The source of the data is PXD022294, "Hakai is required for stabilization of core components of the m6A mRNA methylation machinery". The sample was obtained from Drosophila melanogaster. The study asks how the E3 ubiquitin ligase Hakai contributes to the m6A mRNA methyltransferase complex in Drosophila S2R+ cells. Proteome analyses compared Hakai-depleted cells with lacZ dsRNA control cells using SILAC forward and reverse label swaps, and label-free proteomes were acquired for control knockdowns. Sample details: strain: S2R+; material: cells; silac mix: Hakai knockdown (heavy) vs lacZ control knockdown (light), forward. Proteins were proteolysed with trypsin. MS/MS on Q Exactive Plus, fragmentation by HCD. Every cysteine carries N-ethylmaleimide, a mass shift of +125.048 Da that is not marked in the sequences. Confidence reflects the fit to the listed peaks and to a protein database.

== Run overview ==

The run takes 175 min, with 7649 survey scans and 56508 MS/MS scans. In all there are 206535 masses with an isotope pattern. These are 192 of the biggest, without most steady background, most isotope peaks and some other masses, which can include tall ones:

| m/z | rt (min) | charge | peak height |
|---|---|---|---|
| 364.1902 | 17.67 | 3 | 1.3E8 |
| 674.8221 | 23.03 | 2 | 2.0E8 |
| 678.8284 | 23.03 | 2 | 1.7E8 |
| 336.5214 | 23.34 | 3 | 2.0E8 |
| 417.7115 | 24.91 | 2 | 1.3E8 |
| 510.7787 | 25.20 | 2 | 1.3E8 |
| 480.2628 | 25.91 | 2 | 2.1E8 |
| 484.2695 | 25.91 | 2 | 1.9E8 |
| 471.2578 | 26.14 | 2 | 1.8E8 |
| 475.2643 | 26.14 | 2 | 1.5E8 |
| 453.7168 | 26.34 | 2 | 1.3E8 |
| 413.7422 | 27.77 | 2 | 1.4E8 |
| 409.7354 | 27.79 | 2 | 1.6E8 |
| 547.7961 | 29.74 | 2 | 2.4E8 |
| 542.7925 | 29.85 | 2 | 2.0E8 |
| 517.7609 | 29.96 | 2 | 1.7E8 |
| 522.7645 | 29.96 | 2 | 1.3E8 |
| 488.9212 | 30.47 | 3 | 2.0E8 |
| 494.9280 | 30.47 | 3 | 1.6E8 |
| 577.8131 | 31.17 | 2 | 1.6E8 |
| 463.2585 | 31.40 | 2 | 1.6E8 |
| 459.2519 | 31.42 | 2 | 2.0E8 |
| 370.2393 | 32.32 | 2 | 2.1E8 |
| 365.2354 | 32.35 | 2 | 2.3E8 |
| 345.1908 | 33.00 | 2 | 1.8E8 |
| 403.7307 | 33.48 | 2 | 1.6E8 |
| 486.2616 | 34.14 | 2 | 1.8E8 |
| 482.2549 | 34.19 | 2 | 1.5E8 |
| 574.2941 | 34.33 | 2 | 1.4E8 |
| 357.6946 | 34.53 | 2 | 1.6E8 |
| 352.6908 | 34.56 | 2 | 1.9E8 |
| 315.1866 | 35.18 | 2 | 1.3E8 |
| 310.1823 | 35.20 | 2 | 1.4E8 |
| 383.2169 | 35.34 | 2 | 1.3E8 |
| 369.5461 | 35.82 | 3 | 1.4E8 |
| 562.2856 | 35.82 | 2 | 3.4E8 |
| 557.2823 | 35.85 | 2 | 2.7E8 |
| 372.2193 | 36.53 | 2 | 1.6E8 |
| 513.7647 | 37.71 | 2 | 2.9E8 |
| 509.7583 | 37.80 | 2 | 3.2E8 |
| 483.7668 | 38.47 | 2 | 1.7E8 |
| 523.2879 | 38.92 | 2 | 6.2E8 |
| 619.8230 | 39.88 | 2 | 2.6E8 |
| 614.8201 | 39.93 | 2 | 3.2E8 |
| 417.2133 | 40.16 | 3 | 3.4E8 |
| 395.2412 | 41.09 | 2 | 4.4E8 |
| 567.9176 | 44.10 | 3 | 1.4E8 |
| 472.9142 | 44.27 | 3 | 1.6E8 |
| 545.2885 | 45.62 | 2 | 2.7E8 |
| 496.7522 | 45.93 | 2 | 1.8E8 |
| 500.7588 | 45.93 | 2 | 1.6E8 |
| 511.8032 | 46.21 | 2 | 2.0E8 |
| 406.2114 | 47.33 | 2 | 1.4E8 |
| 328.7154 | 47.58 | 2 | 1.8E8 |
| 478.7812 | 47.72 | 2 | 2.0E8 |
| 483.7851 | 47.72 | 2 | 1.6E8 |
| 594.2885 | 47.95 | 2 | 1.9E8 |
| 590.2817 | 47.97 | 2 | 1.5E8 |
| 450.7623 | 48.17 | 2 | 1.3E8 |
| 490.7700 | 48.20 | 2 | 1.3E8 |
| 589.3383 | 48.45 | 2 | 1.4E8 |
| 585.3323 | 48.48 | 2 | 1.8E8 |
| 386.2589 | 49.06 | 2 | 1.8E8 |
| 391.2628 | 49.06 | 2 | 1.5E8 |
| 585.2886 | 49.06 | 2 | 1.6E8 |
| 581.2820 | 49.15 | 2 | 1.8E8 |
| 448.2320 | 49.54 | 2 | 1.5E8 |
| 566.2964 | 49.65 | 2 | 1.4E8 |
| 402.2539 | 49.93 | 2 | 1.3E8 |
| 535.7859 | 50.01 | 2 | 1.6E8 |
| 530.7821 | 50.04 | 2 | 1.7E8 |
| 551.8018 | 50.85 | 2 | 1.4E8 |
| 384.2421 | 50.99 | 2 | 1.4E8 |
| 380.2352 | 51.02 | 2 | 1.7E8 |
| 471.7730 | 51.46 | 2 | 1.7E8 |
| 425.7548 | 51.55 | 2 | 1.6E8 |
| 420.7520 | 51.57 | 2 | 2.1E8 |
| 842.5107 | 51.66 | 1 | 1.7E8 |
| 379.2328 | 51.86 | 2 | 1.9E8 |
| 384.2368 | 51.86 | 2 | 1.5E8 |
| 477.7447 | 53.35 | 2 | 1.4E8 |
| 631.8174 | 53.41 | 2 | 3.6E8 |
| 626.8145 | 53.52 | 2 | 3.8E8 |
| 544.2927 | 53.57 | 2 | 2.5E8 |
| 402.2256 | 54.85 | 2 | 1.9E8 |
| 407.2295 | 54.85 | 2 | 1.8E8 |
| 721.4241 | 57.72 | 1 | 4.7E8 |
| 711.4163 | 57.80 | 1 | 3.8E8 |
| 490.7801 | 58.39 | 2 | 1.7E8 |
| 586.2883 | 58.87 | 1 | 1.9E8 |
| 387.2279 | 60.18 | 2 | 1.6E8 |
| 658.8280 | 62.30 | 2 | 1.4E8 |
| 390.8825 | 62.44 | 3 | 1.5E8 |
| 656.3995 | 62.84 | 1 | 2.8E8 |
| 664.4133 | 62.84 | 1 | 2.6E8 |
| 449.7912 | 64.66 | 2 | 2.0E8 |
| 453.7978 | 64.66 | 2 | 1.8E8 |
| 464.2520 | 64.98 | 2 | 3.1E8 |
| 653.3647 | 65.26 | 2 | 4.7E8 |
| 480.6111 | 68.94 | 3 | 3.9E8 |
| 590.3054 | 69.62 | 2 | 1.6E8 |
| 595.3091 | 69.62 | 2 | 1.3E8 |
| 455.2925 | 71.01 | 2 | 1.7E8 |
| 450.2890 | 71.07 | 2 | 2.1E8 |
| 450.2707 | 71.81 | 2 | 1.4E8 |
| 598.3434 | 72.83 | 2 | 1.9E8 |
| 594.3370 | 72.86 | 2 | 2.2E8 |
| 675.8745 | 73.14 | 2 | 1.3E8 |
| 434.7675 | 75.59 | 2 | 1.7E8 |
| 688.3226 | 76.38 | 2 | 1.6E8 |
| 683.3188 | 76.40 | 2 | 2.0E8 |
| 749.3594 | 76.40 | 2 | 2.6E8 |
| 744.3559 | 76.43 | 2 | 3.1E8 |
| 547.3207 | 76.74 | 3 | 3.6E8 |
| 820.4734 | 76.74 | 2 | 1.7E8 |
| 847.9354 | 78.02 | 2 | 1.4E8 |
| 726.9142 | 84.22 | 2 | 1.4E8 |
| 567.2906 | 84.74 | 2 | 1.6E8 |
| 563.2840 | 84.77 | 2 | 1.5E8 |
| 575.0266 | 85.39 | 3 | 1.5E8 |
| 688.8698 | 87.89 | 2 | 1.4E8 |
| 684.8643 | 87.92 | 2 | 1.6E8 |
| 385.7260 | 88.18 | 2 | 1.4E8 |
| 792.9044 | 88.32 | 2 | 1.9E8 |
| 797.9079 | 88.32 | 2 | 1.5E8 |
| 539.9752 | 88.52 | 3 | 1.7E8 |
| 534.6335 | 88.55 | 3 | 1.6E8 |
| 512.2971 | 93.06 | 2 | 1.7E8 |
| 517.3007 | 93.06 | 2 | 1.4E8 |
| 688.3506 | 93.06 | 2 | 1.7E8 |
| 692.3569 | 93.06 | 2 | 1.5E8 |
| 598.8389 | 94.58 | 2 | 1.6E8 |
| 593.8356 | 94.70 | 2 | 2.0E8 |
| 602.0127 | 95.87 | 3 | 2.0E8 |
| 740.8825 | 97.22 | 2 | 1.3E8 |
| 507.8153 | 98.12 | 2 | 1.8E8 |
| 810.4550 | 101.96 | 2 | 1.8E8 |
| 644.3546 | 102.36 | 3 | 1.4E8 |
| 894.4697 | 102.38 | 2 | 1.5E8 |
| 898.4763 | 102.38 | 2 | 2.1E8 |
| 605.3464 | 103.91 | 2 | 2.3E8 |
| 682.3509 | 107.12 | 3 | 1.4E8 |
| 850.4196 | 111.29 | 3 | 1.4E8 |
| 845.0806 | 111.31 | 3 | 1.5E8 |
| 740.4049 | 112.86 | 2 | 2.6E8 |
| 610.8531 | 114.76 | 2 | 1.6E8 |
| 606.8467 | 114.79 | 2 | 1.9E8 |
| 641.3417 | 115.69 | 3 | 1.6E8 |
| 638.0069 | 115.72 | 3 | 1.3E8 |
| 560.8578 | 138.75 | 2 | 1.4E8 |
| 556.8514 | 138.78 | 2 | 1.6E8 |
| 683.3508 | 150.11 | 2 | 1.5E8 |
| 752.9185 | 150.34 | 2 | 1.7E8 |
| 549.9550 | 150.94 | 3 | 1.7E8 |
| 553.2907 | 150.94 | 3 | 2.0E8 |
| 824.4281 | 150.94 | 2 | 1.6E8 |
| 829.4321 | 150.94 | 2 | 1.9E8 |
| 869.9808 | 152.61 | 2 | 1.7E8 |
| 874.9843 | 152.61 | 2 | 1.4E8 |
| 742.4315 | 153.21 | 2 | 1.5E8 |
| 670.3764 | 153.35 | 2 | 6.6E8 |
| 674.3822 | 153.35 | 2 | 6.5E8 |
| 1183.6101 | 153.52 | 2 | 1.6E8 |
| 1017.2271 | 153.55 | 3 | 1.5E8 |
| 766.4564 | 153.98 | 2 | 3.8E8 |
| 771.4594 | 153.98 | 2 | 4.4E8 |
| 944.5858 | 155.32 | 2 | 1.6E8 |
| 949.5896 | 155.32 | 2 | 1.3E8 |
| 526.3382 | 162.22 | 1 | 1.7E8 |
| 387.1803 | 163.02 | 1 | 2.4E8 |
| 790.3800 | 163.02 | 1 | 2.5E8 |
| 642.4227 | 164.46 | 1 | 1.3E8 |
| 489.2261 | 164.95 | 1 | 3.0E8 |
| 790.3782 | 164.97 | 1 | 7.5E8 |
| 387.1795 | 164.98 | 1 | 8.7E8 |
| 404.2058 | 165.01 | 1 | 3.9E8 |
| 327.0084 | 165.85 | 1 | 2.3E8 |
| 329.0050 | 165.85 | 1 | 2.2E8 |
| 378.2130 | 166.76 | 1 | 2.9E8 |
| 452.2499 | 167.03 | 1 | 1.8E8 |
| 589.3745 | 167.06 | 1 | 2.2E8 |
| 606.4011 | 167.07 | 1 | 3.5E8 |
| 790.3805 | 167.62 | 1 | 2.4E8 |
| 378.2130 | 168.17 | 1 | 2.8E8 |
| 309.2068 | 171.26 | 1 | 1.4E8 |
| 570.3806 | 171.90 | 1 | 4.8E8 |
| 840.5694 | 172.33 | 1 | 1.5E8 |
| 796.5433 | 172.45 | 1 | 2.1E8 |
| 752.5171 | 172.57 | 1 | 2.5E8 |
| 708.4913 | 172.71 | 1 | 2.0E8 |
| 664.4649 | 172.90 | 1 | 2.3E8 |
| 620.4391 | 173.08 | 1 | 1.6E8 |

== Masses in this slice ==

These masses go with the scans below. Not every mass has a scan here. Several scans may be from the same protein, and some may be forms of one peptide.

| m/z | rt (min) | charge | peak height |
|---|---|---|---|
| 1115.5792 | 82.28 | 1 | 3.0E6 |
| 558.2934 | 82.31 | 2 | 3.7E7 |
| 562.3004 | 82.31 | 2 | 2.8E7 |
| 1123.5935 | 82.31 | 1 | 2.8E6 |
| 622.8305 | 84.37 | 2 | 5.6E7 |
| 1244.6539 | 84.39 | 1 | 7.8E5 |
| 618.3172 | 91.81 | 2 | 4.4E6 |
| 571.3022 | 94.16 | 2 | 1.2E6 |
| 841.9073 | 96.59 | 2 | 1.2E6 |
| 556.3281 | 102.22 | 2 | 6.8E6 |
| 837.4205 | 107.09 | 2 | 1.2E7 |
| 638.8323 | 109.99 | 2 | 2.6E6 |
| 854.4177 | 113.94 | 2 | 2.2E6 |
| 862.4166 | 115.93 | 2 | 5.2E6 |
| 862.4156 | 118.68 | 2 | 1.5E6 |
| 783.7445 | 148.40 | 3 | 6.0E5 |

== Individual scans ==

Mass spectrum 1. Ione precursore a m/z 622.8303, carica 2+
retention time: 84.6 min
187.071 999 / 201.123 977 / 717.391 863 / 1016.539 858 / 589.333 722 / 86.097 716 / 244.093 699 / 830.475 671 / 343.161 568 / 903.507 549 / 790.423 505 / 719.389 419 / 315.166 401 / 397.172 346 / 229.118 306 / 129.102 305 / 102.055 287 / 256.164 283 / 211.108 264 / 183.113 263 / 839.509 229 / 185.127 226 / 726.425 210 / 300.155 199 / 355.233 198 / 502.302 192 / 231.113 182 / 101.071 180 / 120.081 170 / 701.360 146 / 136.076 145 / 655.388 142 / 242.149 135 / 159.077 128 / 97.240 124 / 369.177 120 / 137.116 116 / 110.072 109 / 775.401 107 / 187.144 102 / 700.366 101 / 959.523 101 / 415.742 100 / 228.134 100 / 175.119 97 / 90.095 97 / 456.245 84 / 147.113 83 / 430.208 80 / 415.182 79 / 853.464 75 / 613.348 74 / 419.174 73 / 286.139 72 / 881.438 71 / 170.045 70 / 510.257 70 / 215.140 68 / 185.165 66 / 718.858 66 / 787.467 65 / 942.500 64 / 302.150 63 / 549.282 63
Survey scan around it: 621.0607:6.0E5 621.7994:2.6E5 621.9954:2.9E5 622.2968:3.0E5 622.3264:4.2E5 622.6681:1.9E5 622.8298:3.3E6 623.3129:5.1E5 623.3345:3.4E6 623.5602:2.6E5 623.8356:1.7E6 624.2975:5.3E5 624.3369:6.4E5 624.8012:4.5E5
Leading candidate: EVGELQSFVAR(+10), very strong
Protein: Replication protein A 70 kDa DNA-binding subunit (RPA1, Q24492)
Peak labels:
- imm L/I, 86.097
- imm Q, 101.071
- a1, 102.055
- imm F, 120.081
- internal-GE-CO, 159.077
- y1, 185.127
- internal-GE, 187.071
- a2, 201.123
- b2-H2O, 211.108
- b2, 229.118
- internal-LQ, 242.149
- y2, 256.164
- b3, 286.139
- internal-GEL, 300.155
- y3, 355.233
- b4-H2O, 397.172
- b4, 415.182
- y7(2+), 415.742
- y4, 502.302
- b5-H2O, 510.257
- y5, 589.333
- y6-NH3, 700.366
- y6, 717.391
- y7, 830.475
- y8-NH3, 942.500
- y8, 959.523
- y9, 1016.539

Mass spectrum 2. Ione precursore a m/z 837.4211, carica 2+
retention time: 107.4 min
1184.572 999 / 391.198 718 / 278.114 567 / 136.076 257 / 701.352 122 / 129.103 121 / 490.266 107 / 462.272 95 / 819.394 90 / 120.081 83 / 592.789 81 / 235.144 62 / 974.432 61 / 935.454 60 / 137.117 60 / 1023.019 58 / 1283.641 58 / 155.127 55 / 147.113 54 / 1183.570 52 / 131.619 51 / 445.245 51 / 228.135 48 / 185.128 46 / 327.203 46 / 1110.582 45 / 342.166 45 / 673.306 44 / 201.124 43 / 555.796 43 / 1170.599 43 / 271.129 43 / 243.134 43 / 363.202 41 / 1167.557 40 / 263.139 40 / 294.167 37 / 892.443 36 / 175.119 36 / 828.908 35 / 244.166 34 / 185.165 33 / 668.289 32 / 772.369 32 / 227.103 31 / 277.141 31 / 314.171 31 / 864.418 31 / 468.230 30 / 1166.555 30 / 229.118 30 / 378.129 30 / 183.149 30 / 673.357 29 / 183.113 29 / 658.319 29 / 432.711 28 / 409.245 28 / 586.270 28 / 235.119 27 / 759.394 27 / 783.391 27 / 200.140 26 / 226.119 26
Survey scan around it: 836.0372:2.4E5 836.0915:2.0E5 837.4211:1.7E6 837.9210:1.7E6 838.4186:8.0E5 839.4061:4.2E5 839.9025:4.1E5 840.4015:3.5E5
Leading candidate: YNLVPISDVSGMENK(+8), very strong
Protein: Replication protein A 70 kDa DNA-binding subunit (RPA1, Q24492)
Peak labels:
- imm Y, 136.076
- y1-H2O, 137.117
- y1, 155.127
- internal-IS-H2O, 183.113
- internal-NL-CO, 200.140
- internal-IS, 201.124
- internal-NL, 228.135
- b2, 278.114
- internal-NLV, 327.203
- a3, 363.202
- b3, 391.198
- a4, 462.272
- b4, 490.266
- y5, 586.270
- y11(2+), 592.789
- y6, 673.306
- y7, 772.369
- p-NH3(2+), 828.908
- y9, 974.432
- y11-H2O, 1166.555
- y11-H2O 13C, 1167.557
- y11, 1184.572
- y12, 1283.641

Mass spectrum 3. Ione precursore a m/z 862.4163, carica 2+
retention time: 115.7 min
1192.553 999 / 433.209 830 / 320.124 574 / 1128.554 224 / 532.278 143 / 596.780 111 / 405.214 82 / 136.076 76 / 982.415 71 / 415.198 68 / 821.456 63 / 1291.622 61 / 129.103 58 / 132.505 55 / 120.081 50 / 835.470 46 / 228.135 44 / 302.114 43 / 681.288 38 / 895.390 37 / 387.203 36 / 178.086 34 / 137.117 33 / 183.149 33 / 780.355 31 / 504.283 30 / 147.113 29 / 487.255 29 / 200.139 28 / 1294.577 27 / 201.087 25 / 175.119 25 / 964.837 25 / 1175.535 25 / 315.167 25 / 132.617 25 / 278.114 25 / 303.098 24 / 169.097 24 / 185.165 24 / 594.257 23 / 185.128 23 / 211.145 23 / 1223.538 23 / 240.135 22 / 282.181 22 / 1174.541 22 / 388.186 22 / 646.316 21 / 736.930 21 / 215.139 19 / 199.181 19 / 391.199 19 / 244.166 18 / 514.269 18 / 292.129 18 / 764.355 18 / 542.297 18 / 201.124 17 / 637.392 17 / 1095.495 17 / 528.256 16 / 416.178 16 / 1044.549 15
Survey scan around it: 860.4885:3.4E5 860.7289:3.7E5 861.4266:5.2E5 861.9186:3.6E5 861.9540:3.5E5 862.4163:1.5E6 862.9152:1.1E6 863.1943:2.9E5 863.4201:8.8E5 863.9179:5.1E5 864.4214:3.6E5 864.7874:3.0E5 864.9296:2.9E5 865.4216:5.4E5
Leading candidate: (ac)-YNLVPISDVSGM(ox)ENK, moderate
Protein: Replication protein A 70 kDa DNA-binding subunit (RPA1, Q24492), if the peptide is right
Peak labels:
- y1-H2O, 129.103
- imm Y, 136.076
- y1, 147.113
- a1, 178.086
- internal-PI-CO, 183.149
- internal-NL-CO, 200.139
- internal-IS, 201.124
- internal-PI, 211.145
- internal-NL, 228.135
- a2, 292.129
- b2-H2O, 302.114
- b2-NH3, 303.098
- b2, 320.124
- a3, 405.214
- b3-H2O, 415.198
- b3-NH3, 416.178
- b3, 433.209
- a4, 504.283
- b4-H2O, 514.269
- b4, 532.278
- y5, 594.257
- y11(2+), 596.780
- y12(2+), 646.316
- y6, 681.288
- y7, 780.355
- y8, 895.390
- y9, 982.415
- y10, 1095.495
- y11-CH4SO, 1128.554
- y11-H2O, 1174.541
- y11-NH3, 1175.535
- y11, 1192.553
- y12, 1291.622

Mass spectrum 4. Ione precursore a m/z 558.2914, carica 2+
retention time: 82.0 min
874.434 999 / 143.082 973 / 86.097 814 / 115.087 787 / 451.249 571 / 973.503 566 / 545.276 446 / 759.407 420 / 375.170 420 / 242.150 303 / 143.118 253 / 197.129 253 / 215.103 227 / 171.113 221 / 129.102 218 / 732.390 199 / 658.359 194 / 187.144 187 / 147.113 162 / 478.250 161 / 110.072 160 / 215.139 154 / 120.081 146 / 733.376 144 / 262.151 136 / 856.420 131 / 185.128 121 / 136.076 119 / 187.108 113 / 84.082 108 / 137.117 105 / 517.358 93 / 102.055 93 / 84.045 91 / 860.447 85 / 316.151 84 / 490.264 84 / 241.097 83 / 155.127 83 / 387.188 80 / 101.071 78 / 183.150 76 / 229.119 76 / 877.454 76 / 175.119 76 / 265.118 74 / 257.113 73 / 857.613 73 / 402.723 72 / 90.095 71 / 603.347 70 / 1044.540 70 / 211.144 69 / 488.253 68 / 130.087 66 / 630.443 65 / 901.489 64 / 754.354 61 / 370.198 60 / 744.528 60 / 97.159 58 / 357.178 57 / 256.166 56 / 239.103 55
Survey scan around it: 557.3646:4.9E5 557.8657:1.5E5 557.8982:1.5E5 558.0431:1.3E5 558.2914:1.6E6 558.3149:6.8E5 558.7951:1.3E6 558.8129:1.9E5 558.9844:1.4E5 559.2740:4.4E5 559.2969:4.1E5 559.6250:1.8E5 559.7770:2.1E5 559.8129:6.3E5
Leading candidate: AAVDTIGICK, very strong
Protein: Replication protein A 70 kDa DNA-binding subunit (RPA1, Q24492)
Peak labels:
- imm K-NH3, 84.082
- imm L/I, 86.097
- a2, 115.087
- y1-H2O, 129.102
- y1-NH3, 130.087
- b2, 143.082
- internal-AV-CO, 143.118
- y1, 147.113
- internal-AV, 171.113
- internal-VD-CO, 187.108
- internal-TI-CO, 187.144
- internal-TI-H2O, 197.129
- internal-VD, 215.103
- internal-TI, 215.139
- b3, 242.150
- internal-VDT, 316.151
- b4, 357.178
- y2, 375.170
- internal-AVDT, 387.188
- y8-H2O(2+), 478.250
- y3, 488.253
- y4, 545.276
- y5, 658.359
- y6, 759.407
- y7-H2O, 856.420
- y7, 874.434
- y8, 973.503
- y9, 1044.540

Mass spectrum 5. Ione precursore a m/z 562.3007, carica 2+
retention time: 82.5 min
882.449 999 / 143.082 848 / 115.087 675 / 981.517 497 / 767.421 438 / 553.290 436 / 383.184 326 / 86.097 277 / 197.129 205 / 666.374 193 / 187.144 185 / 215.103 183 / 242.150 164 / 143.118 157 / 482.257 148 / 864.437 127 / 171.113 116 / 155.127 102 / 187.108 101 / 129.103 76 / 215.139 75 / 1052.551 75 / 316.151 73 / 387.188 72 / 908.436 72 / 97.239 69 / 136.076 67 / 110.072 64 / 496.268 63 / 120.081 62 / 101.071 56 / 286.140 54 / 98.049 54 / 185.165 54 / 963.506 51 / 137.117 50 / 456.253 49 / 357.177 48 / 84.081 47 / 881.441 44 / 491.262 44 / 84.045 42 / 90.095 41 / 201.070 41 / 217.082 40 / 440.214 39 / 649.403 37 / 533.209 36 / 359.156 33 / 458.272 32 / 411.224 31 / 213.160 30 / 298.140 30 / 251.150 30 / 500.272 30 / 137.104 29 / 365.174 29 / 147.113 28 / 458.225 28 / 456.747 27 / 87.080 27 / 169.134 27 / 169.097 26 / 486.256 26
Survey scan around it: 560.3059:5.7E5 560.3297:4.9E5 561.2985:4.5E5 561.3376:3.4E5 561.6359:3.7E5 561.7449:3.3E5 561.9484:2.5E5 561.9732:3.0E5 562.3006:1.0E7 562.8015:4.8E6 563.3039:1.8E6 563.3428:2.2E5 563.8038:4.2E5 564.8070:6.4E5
Compared with scan 4, the neutral mass is about 8.02 Da heavier. The peaks in common include that scan's b2, b3 and b4. Shifted by that mass: that scan's y1 to 155.127, y2 to 383.184, y3 to 496.268, y4 to 553.290, y5 to 666.374.
Leading candidate: AAVDTIGICK(+8), very strong
Protein: Replication protein A 70 kDa DNA-binding subunit (RPA1, Q24492)
Peak labels:
- imm L/I, 86.097
- a2, 115.087
- y1-H2O, 137.117
- b2, 143.082
- internal-AV-CO, 143.118
- y1, 155.127
- internal-AV, 171.113
- internal-VD-CO, 187.108
- internal-TI-CO, 187.144
- internal-TI-H2O, 197.129
- internal-VD, 215.103
- internal-TI, 215.139
- internal-DT, 217.082
- b3, 242.150
- internal-AVD, 286.140
- internal-VDT-H2O, 298.140
- internal-VDT, 316.151
- b4, 357.177
- y2-H2O, 365.174
- y2, 383.184
- internal-AVDT, 387.188
- b5-H2O, 440.214
- b5, 458.225
- y8-H2O(2+), 482.257
- y8(2+), 491.262
- y3, 496.268
- y4, 553.290
- y5, 666.374
- y6, 767.421
- y7-H2O, 864.437
- y7, 882.449
- y8-H2O, 963.506
- y8, 981.517
- y9, 1052.551

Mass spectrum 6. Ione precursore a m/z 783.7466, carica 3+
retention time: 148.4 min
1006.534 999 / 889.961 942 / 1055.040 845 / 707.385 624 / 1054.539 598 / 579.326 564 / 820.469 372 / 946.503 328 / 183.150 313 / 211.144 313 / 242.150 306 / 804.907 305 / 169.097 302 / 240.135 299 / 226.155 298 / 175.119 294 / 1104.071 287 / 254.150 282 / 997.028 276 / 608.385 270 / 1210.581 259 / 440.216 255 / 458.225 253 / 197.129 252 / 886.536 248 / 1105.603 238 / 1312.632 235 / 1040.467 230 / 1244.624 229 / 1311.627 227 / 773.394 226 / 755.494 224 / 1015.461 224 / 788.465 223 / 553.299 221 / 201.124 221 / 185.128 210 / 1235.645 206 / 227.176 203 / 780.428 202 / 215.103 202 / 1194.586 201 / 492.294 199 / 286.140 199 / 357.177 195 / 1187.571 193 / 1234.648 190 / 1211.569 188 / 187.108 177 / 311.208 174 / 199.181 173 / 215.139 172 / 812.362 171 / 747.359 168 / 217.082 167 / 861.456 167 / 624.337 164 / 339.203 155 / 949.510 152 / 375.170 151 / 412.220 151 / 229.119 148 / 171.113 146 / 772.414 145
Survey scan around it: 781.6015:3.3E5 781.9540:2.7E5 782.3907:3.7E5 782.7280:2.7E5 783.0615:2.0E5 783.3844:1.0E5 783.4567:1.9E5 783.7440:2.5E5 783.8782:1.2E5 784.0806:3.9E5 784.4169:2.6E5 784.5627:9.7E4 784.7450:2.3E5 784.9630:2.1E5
Relative to scan 5, this peptide measures about 1225.63 Da heavier. The peaks in common include scan 5's b3, b4 and b5. Moved by the same mass, divided by the ion's charge: scan 5's y8(2+) to 1104.071 (y19(2+) here).
Leading candidate: AAVDTIGICK(+8)EVGELQSFVAR(+10), strong
Protein: Replication protein A 70 kDa DNA-binding subunit (RPA1, Q24492)
Peak labels:
- y1, 185.128
- b3, 242.150
- internal-AVD, 286.140
- b4, 357.177
- b5-H2O, 440.216
- b5, 458.225
- b10(2+), 553.299
- y13(2+), 804.907
- y14(2+), 861.456
- y15(2+), 889.961
- y16(2+), 946.503
- y17(2+), 997.028
- y18(2+), 1054.539
- y18(2+) 13C, 1055.040
- y19(2+), 1104.071

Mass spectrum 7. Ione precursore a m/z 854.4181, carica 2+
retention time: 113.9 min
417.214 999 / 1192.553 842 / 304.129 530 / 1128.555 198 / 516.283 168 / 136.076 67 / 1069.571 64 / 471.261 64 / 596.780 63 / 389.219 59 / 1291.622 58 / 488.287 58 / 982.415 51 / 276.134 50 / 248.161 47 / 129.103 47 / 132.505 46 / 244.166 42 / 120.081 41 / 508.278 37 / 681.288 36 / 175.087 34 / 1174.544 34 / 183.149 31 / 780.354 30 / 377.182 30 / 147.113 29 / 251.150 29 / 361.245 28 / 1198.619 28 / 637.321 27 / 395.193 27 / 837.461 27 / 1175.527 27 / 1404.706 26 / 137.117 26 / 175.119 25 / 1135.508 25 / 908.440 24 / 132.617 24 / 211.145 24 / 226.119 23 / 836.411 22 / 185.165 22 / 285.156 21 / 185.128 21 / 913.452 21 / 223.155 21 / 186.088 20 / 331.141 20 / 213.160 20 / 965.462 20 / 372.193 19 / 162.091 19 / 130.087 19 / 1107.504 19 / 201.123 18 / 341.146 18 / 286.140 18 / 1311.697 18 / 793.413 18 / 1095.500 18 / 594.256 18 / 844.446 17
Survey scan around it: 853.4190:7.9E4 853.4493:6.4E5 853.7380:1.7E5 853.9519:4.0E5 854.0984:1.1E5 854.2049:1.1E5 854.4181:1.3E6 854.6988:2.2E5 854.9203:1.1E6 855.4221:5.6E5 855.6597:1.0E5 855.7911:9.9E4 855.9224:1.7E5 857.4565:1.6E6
Leading candidate: (+26)-YNLVPISDVSGM(ox)ENK, strong
Protein: Replication protein A 70 kDa DNA-binding subunit (RPA1, Q24492)
Peak labels:
- y1-H2O, 129.103
- y1-NH3, 130.087
- imm Y, 136.076
- y1, 147.113
- a1, 162.091
- internal-PI-CO, 183.149
- internal-LV-CO, 185.165
- internal-IS, 201.123
- internal-PI, 211.145
- internal-LV, 213.160
- a2, 276.134
- b2, 304.129
- y3-H2O, 372.193
- a3, 389.219
- b3, 417.214
- a4, 488.287
- b4, 516.283
- y5, 594.256
- y11(2+), 596.780
- y6, 681.288
- y7, 780.354
- y9, 982.415
- y10, 1095.500
- y11-CH4SO, 1128.555
- y11-H2O, 1174.544
- y11-NH3, 1175.527
- y11, 1192.553
- y12, 1291.622
- y13, 1404.706

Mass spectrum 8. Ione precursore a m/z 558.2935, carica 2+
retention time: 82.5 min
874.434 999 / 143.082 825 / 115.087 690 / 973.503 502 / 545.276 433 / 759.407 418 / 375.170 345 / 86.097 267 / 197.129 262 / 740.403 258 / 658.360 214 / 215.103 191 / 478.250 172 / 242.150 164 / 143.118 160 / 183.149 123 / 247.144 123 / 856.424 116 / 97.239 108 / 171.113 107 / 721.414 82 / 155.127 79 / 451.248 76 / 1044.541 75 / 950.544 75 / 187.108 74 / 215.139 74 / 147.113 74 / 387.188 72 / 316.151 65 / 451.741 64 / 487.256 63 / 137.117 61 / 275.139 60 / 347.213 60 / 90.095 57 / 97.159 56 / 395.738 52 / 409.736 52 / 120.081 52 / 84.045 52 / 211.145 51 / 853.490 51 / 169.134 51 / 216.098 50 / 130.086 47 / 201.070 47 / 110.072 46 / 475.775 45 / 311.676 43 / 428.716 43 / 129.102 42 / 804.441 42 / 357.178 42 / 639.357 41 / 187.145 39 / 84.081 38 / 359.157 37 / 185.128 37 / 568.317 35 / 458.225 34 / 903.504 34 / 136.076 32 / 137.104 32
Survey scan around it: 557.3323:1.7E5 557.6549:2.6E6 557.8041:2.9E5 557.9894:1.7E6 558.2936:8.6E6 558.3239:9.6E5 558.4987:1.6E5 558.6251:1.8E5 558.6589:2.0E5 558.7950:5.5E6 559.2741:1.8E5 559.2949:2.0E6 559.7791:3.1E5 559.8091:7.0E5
The same precursor as scan 4 and at about the same time. Shared peaks include that scan's y1, y2, y4, y5, y6, y7, y8 and y9.
Leading candidate: AAVDTIGICK, very strong
Protein: Replication protein A 70 kDa DNA-binding subunit (RPA1, Q24492)
Peak labels:
- imm K-NH3, 84.081
- imm L/I, 86.097
- a2, 115.087
- y1-H2O, 129.102
- y1-NH3, 130.086
- b2, 143.082
- internal-AV-CO, 143.118
- y1, 147.113
- internal-AV, 171.113
- internal-VD-CO, 187.108
- internal-TI-CO, 187.145
- internal-TI-H2O, 197.129
- internal-VD, 215.103
- internal-TI, 215.139
- b3, 242.150
- internal-VDT, 316.151
- b4, 357.178
- y2, 375.170
- internal-AVDT, 387.188
- y7-H2O(2+), 428.716
- b5, 458.225
- y8-H2O(2+), 478.250
- y8(2+), 487.256
- y4, 545.276
- y5, 658.360
- y6, 759.407
- y7-H2O, 856.424
- y7, 874.434
- y8, 973.503
- y9, 1044.541

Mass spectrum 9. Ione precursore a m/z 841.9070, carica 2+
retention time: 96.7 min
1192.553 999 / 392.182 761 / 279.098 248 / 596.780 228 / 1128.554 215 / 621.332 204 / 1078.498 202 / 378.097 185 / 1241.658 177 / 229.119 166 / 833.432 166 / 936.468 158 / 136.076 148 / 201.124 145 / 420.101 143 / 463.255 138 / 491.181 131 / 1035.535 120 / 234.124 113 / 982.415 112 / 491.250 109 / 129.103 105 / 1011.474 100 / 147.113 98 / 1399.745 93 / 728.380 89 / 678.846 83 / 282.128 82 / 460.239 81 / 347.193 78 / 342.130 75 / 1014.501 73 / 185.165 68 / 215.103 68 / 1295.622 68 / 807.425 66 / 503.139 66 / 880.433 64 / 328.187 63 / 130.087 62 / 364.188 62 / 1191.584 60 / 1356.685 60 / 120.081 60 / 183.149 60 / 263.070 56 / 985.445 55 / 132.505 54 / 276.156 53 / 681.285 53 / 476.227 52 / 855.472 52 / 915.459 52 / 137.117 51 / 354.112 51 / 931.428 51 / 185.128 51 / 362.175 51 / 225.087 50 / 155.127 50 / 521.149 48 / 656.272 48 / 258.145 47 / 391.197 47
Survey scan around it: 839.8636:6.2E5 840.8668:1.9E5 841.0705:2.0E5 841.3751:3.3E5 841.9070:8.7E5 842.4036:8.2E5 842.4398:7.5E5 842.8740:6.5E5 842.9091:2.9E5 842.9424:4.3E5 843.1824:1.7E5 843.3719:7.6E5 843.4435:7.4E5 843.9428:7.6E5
Against scan 7, the neutral mass is about 25.02 Da lighter. Shared peaks include that scan's y1, y6, y9, y11 and y11(2+). Moved by the same mass: scan 7's b3 to 392.182, b4 to 491.250.
Leading candidate: YN(deam)LVPISDVSGM(ox)ENK, weak
Protein: Replication protein A 70 kDa DNA-binding subunit (RPA1, Q24492), if the peptide is right
Peak labels:
- y1-H2O, 129.103
- y1-NH3, 130.087
- imm Y, 136.076
- y1, 147.113
- internal-IS, 201.124
- internal-DV, 215.103
- internal-N(deam)L, 229.119
- b2, 279.098
- internal-N(deam)LV, 328.187
- a3, 364.188
- b3, 392.182
- a4, 463.255
- b4, 491.250
- y11(2+), 596.780
- y6, 681.285
- y9, 982.415
- b11-H2O, 1128.554
- y11, 1192.553

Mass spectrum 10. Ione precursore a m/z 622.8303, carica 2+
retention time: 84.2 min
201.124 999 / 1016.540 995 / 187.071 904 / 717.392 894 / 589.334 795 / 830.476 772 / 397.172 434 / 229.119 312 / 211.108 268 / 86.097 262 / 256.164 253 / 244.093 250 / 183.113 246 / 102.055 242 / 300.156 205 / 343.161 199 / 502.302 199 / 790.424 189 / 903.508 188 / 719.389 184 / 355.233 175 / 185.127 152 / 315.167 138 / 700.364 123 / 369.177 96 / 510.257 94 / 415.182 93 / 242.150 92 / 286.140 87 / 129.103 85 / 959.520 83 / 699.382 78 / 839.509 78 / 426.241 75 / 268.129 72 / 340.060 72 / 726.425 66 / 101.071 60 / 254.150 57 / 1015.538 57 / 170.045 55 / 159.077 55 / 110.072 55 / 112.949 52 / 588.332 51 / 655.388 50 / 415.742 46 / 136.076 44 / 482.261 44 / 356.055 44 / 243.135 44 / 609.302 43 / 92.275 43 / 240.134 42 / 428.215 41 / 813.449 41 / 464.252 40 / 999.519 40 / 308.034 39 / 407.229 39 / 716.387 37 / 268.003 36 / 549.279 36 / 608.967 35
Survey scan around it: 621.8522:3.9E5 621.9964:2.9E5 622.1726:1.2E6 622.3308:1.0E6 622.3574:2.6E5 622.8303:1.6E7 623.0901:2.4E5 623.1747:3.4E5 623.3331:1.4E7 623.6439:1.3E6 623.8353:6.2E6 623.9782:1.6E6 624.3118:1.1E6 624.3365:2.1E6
The same precursor as scan 1 and at about the same time. The peaks in common include scan 1's y3, y4, y5, y6, y7, y7(2+), y8 and y9.
Leading candidate: EVGELQSFVAR(+10), very strong
Protein: Replication protein A 70 kDa DNA-binding subunit (RPA1, Q24492)
Peak labels:
- imm L/I, 86.097
- imm Q, 101.071
- a1, 102.055
- internal-GE-CO, 159.077
- y1, 185.127
- internal-GE, 187.071
- a2, 201.124
- b2-H2O, 211.108
- b2, 229.119
- internal-LQ, 242.150
- internal-EL, 243.135
- y2, 256.164
- b3-H2O, 268.129
- b3, 286.140
- internal-GEL, 300.156
- y3, 355.233
- b4-H2O, 397.172
- y7-NH3(2+), 407.229
- b4, 415.182
- y7(2+), 415.742
- internal-GELQ, 428.215
- y4, 502.302
- b5-H2O, 510.257
- y5, 589.334
- y6-H2O, 699.382
- y6-NH3, 700.364
- y6, 717.392
- y7-NH3, 813.449
- y7, 830.476
- y8, 959.520
- y9-NH3, 999.519
- y9, 1016.540

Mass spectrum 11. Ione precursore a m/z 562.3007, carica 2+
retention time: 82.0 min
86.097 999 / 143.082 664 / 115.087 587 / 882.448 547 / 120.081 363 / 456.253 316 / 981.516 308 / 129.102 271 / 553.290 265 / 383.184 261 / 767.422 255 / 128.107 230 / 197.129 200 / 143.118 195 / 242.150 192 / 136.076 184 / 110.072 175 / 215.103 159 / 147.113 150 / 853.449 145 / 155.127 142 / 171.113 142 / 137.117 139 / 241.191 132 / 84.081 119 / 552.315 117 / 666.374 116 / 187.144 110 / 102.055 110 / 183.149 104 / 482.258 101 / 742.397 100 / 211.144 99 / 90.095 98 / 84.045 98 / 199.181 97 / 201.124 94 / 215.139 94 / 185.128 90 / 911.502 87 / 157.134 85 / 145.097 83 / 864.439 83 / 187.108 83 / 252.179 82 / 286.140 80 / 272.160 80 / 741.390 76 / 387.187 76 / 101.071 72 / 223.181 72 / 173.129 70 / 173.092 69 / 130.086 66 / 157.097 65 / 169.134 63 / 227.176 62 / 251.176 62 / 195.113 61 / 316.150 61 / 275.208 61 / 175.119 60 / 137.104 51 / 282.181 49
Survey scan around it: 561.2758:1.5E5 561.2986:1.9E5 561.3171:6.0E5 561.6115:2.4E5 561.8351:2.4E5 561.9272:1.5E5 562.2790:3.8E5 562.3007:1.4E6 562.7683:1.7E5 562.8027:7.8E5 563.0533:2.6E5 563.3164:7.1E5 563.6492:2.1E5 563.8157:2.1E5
Same precursor as scan 5 and at about the same time. The peaks in common include that scan's b3, y1, y2, y4, y5, y6, y7 and y8.
Leading candidate: AAVDTIGICK(+8), very strong
Protein: Replication protein A 70 kDa DNA-binding subunit (RPA1, Q24492)
Peak labels:
- imm L/I, 86.097
- a2, 115.087
- y1-H2O, 137.117
- b2, 143.082
- internal-AV-CO, 143.118
- y1, 155.127
- internal-AV, 171.113
- internal-VD-CO, 187.108
- internal-TI-CO, 187.144
- internal-TI-H2O, 197.129
- internal-VD, 215.103
- internal-TI, 215.139
- b3, 242.150
- internal-TIG, 272.160
- internal-AVD, 286.140
- internal-VDT, 316.150
- y2, 383.184
- internal-AVDT, 387.187
- y8-H2O(2+), 482.258
- y4, 553.290
- y5, 666.374
- y6, 767.422
- y7-H2O, 864.439
- y7, 882.448
- y8, 981.516

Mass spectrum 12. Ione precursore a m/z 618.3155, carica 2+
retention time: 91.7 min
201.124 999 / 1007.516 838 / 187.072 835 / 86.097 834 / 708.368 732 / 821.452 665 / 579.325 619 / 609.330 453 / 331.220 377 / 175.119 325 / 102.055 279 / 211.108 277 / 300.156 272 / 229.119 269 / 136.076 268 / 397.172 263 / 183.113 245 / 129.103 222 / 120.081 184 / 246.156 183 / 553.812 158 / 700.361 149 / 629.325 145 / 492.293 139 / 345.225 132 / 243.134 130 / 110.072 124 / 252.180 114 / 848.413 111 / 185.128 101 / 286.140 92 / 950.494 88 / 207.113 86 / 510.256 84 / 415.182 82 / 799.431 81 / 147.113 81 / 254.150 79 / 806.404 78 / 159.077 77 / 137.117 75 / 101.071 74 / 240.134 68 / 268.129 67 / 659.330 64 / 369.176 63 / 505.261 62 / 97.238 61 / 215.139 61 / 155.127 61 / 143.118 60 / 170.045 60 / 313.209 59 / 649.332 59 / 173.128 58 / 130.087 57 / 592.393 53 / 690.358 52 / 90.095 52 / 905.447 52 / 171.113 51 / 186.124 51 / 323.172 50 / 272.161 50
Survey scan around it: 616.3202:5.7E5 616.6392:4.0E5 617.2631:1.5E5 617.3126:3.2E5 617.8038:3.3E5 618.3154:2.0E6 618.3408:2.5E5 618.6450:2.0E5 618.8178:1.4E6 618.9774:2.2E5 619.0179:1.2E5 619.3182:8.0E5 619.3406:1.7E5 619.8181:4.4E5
Against scan 1, the neutral mass is about 9.03 Da lighter. Shared peaks include that scan's b2, b3 and b4. Moved by the same mass: that scan's y6 to 708.368, y7 to 821.452, y8 to 950.494, y9 to 1007.516.
Leading candidate: EVGELQ(deam)SFVAR, strong
Protein: Replication protein A 70 kDa DNA-binding subunit (RPA1, Q24492)
Peak labels:
- imm L/I, 86.097
- a1, 102.055
- imm F, 120.081
- internal-VA-CO, 143.118
- internal-GE-CO, 159.077
- internal-VA, 171.113
- y1, 175.119
- internal-GE, 187.072
- a2, 201.124
- b2-H2O, 211.108
- internal-EL-CO, 215.139
- b2, 229.119
- internal-EL, 243.134
- y2, 246.156
- b3-H2O, 268.129
- b3, 286.140
- internal-GEL, 300.156
- y3, 345.225
- b4-H2O, 397.172
- b4, 415.182
- y4, 492.293
- b5-H2O, 510.256
- y5, 579.325
- y6-H2O, 690.358
- y6, 708.368
- y7, 821.452
- y8, 950.494
- y9, 1007.516

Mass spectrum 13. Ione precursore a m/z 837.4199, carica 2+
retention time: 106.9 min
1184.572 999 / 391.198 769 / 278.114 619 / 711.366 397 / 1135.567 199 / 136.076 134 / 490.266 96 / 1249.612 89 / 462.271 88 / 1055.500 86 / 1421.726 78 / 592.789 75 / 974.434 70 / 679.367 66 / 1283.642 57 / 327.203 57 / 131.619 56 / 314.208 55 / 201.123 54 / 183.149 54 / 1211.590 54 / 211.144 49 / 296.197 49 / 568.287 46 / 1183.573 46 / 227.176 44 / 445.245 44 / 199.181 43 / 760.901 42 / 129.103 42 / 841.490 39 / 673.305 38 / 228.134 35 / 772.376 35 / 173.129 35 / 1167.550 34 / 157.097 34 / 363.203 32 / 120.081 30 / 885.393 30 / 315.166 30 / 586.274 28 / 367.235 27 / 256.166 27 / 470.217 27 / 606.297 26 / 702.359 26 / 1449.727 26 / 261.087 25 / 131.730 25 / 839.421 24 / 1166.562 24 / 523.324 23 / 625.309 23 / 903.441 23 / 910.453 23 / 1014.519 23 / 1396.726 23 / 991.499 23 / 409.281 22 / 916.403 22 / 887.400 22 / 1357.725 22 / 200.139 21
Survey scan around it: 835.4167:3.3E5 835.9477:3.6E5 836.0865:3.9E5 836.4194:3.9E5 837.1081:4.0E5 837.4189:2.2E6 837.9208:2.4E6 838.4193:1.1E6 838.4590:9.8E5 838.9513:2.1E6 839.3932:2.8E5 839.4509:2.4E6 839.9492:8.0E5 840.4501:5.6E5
The same precursor as scan 2 and at about the same time. Recurring here: that scan's b4, y5, y6, y7, y9, y11, y11(2+) and y12.
Leading candidate: YNLVPISDVSGMENK(+8), very strong
Protein: Replication protein A 70 kDa DNA-binding subunit (RPA1, Q24492)
Peak labels:
- imm Y, 136.076
- internal-IS-CO, 173.129
- internal-PI-CO, 183.149
- internal-NL-CO, 200.139
- internal-IS, 201.123
- internal-PI, 211.144
- internal-NL, 228.134
- b2-NH3, 261.087
- b2, 278.114
- internal-NLV, 327.203
- a3, 363.203
- b3, 391.198
- a4, 462.271
- b4, 490.266
- y5, 586.274
- y11(2+), 592.789
- y6, 673.305
- y7, 772.376
- y8, 887.400
- y9, 974.434
- y11-H2O, 1166.562
- y11-NH3, 1167.550
- y11, 1184.572
- y12, 1283.642
- y13, 1396.726

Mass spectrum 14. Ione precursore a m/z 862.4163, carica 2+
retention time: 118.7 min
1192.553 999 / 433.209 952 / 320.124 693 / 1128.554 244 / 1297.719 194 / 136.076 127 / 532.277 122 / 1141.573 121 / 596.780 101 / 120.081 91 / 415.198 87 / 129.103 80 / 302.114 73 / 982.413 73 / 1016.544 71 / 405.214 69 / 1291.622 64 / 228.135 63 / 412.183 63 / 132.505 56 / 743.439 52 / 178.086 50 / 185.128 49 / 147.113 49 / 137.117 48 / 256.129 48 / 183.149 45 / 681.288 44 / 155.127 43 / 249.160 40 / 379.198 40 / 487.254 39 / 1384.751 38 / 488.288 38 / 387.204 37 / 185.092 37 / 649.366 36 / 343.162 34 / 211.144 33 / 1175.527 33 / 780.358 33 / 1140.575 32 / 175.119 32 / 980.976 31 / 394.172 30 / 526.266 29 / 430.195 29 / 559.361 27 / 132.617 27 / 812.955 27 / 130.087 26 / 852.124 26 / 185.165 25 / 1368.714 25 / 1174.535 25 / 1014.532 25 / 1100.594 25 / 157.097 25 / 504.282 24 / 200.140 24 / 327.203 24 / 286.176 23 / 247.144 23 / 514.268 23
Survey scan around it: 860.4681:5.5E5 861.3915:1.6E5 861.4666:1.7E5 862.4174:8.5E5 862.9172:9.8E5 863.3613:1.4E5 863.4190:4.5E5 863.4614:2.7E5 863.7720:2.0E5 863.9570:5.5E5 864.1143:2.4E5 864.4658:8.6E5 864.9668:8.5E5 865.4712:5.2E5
Against scan 7, the neutral mass is about 16.00 Da heavier. The peaks in common include scan 7's y1, y6, y7, y9, y11, y11(2+) and y12. Shifted by that mass: scan 7's b2 to 320.124, b3 to 433.209, b4 to 532.277.
Leading candidate: (ac)-YNLVPISDVSGM(ox)ENK, strong
Protein: Replication protein A 70 kDa DNA-binding subunit (RPA1, Q24492)
Peak labels:
- y1-H2O, 129.103
- y1-NH3, 130.087
- imm Y, 136.076
- y1, 147.113
- a1, 178.086
- internal-PI-CO, 183.149
- internal-NL-CO, 200.140
- internal-PI, 211.144
- internal-NL, 228.135
- b2-H2O, 302.114
- b2, 320.124
- internal-NLV, 327.203
- a3, 405.214
- b3-H2O, 415.198
- b3, 433.209
- a4, 504.282
- b4-H2O, 514.268
- b4, 532.277
- y11(2+), 596.780
- y6, 681.288
- y7, 780.358
- y9, 982.413
- y11-CH4SO, 1128.554
- y11-H2O, 1174.535
- y11-NH3, 1175.527
- y11, 1192.553
- y12, 1291.622

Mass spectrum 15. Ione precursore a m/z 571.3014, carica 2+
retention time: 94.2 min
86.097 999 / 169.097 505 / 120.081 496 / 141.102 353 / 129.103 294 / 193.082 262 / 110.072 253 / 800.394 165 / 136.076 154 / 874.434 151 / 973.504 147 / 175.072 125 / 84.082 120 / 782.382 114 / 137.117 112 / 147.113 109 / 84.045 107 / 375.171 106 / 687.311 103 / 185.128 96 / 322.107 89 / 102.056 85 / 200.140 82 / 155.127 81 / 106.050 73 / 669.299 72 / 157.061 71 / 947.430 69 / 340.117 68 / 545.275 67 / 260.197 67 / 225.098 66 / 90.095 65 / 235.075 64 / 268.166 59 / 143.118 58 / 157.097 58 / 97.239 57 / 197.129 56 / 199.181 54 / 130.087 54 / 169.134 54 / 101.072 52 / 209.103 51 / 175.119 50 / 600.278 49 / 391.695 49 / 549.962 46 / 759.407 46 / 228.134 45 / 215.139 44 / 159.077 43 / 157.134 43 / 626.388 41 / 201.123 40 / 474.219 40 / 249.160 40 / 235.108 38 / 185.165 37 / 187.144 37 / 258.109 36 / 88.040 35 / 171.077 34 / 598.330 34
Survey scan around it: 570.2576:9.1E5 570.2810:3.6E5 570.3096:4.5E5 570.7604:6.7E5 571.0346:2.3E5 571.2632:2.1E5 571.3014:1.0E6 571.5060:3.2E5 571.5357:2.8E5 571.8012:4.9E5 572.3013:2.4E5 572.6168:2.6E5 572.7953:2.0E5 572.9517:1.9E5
Relative to scan 8, the neutral mass is about 26.02 Da heavier. Recurring here: that scan's y1, y2, y4, y6, y7 and y8. Shifted by that mass: scan 8's b2 to 169.097, b3 to 268.166.
Leading candidate: (+26)-AAVDTIGICK, moderate
Protein: Replication protein A 70 kDa DNA-binding subunit (RPA1, Q24492), if the peptide is right
Peak labels:
- imm K-NH3, 84.082
- imm L/I, 86.097
- imm D, 88.040
- y1-H2O, 129.103
- y1-NH3, 130.087
- a2, 141.102
- y1, 147.113
- b2, 169.097
- b3, 268.166
- y2, 375.171
- y4, 545.275
- y6, 759.407
- y7, 874.434
- y8, 973.504

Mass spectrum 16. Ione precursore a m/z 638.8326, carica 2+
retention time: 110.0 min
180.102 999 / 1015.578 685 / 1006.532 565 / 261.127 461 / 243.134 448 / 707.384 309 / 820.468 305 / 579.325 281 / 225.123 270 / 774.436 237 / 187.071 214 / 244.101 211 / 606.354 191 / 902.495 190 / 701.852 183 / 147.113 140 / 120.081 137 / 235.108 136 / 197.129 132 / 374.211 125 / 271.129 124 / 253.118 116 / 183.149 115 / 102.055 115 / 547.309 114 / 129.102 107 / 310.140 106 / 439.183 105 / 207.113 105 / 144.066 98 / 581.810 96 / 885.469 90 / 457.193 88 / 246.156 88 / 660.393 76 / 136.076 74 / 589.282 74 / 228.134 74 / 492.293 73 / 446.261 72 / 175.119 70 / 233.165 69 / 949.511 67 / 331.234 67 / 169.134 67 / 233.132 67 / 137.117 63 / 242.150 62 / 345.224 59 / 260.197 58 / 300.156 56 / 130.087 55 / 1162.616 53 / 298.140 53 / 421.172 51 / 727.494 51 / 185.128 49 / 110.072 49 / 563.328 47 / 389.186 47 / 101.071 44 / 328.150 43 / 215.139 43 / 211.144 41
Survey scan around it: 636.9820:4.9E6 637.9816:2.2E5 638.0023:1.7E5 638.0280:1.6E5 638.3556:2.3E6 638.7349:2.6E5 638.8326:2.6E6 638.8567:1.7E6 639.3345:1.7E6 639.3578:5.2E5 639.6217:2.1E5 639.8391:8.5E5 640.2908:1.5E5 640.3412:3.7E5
Leading candidate: (ac)-EVGELQSFVAR, weak
Protein: Replication protein A 70 kDa DNA-binding subunit (RPA1, Q24492), if the peptide is right
Peak labels:
- imm Q, 101.071
- imm E, 102.055
- imm F, 120.081
- a1, 144.066
- y1, 175.119
- a2, 243.134
- y2, 246.156
- b2-H2O, 253.118
- b2, 271.129
- a3, 300.156
- b3-H2O, 310.140
- b3, 328.150
- y3, 345.224
- b4-H2O, 439.183
- b4, 457.193
- y4, 492.293
- y5, 579.325
- y6, 707.384
- y7, 820.468
- y8, 949.511
- y9, 1006.532

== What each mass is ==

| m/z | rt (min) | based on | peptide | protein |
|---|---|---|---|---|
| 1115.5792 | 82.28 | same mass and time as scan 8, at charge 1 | AAVDTIGICK | RPA1 |
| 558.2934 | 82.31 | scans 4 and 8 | AAVDTIGICK | RPA1 |
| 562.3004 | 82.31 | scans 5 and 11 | AAVDTIGICK(+8) | RPA1 |
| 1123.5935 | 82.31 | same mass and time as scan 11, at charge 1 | AAVDTIGICK(+8) | RPA1 |
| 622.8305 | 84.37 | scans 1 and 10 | EVGELQSFVAR(+10) | RPA1 |
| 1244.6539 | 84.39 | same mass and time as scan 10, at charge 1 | EVGELQSFVAR(+10) | RPA1 |
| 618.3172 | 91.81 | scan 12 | EVGELQ(deam)SFVAR | RPA1 |
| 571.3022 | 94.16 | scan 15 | (+26)-AAVDTIGICK (uncertain) | RPA1, if the peptide is right |
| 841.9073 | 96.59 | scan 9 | YN(deam)LVPISDVSGM(ox)ENK (uncertain) | RPA1, if the peptide is right |
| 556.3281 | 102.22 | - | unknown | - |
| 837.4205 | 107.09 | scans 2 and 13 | YNLVPISDVSGMENK(+8) | RPA1 |
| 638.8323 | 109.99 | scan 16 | (ac)-EVGELQSFVAR (only a guess) | RPA1, if the peptide is right |
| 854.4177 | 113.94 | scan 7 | (+26)-YNLVPISDVSGM(ox)ENK | RPA1 |
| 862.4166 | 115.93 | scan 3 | (ac)-YNLVPISDVSGM(ox)ENK (uncertain) | RPA1, if the peptide is right |
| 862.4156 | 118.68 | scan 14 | (ac)-YNLVPISDVSGM(ox)ENK | RPA1 |
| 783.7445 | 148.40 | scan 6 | AAVDTIGICK(+8)EVGELQSFVAR(+10) | RPA1 |

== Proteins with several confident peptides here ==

- Scans 1, 2, 4, 5, 6, 7, 8, 10, 11, 12, 13 and 14: 4 peptides of Replication protein A 70 kDa DNA-binding subunit (RPA1, Q24492). These scans cover residues 284-319 of its 603 residues. Scans 3, 9, 15 and 16 may belong here too.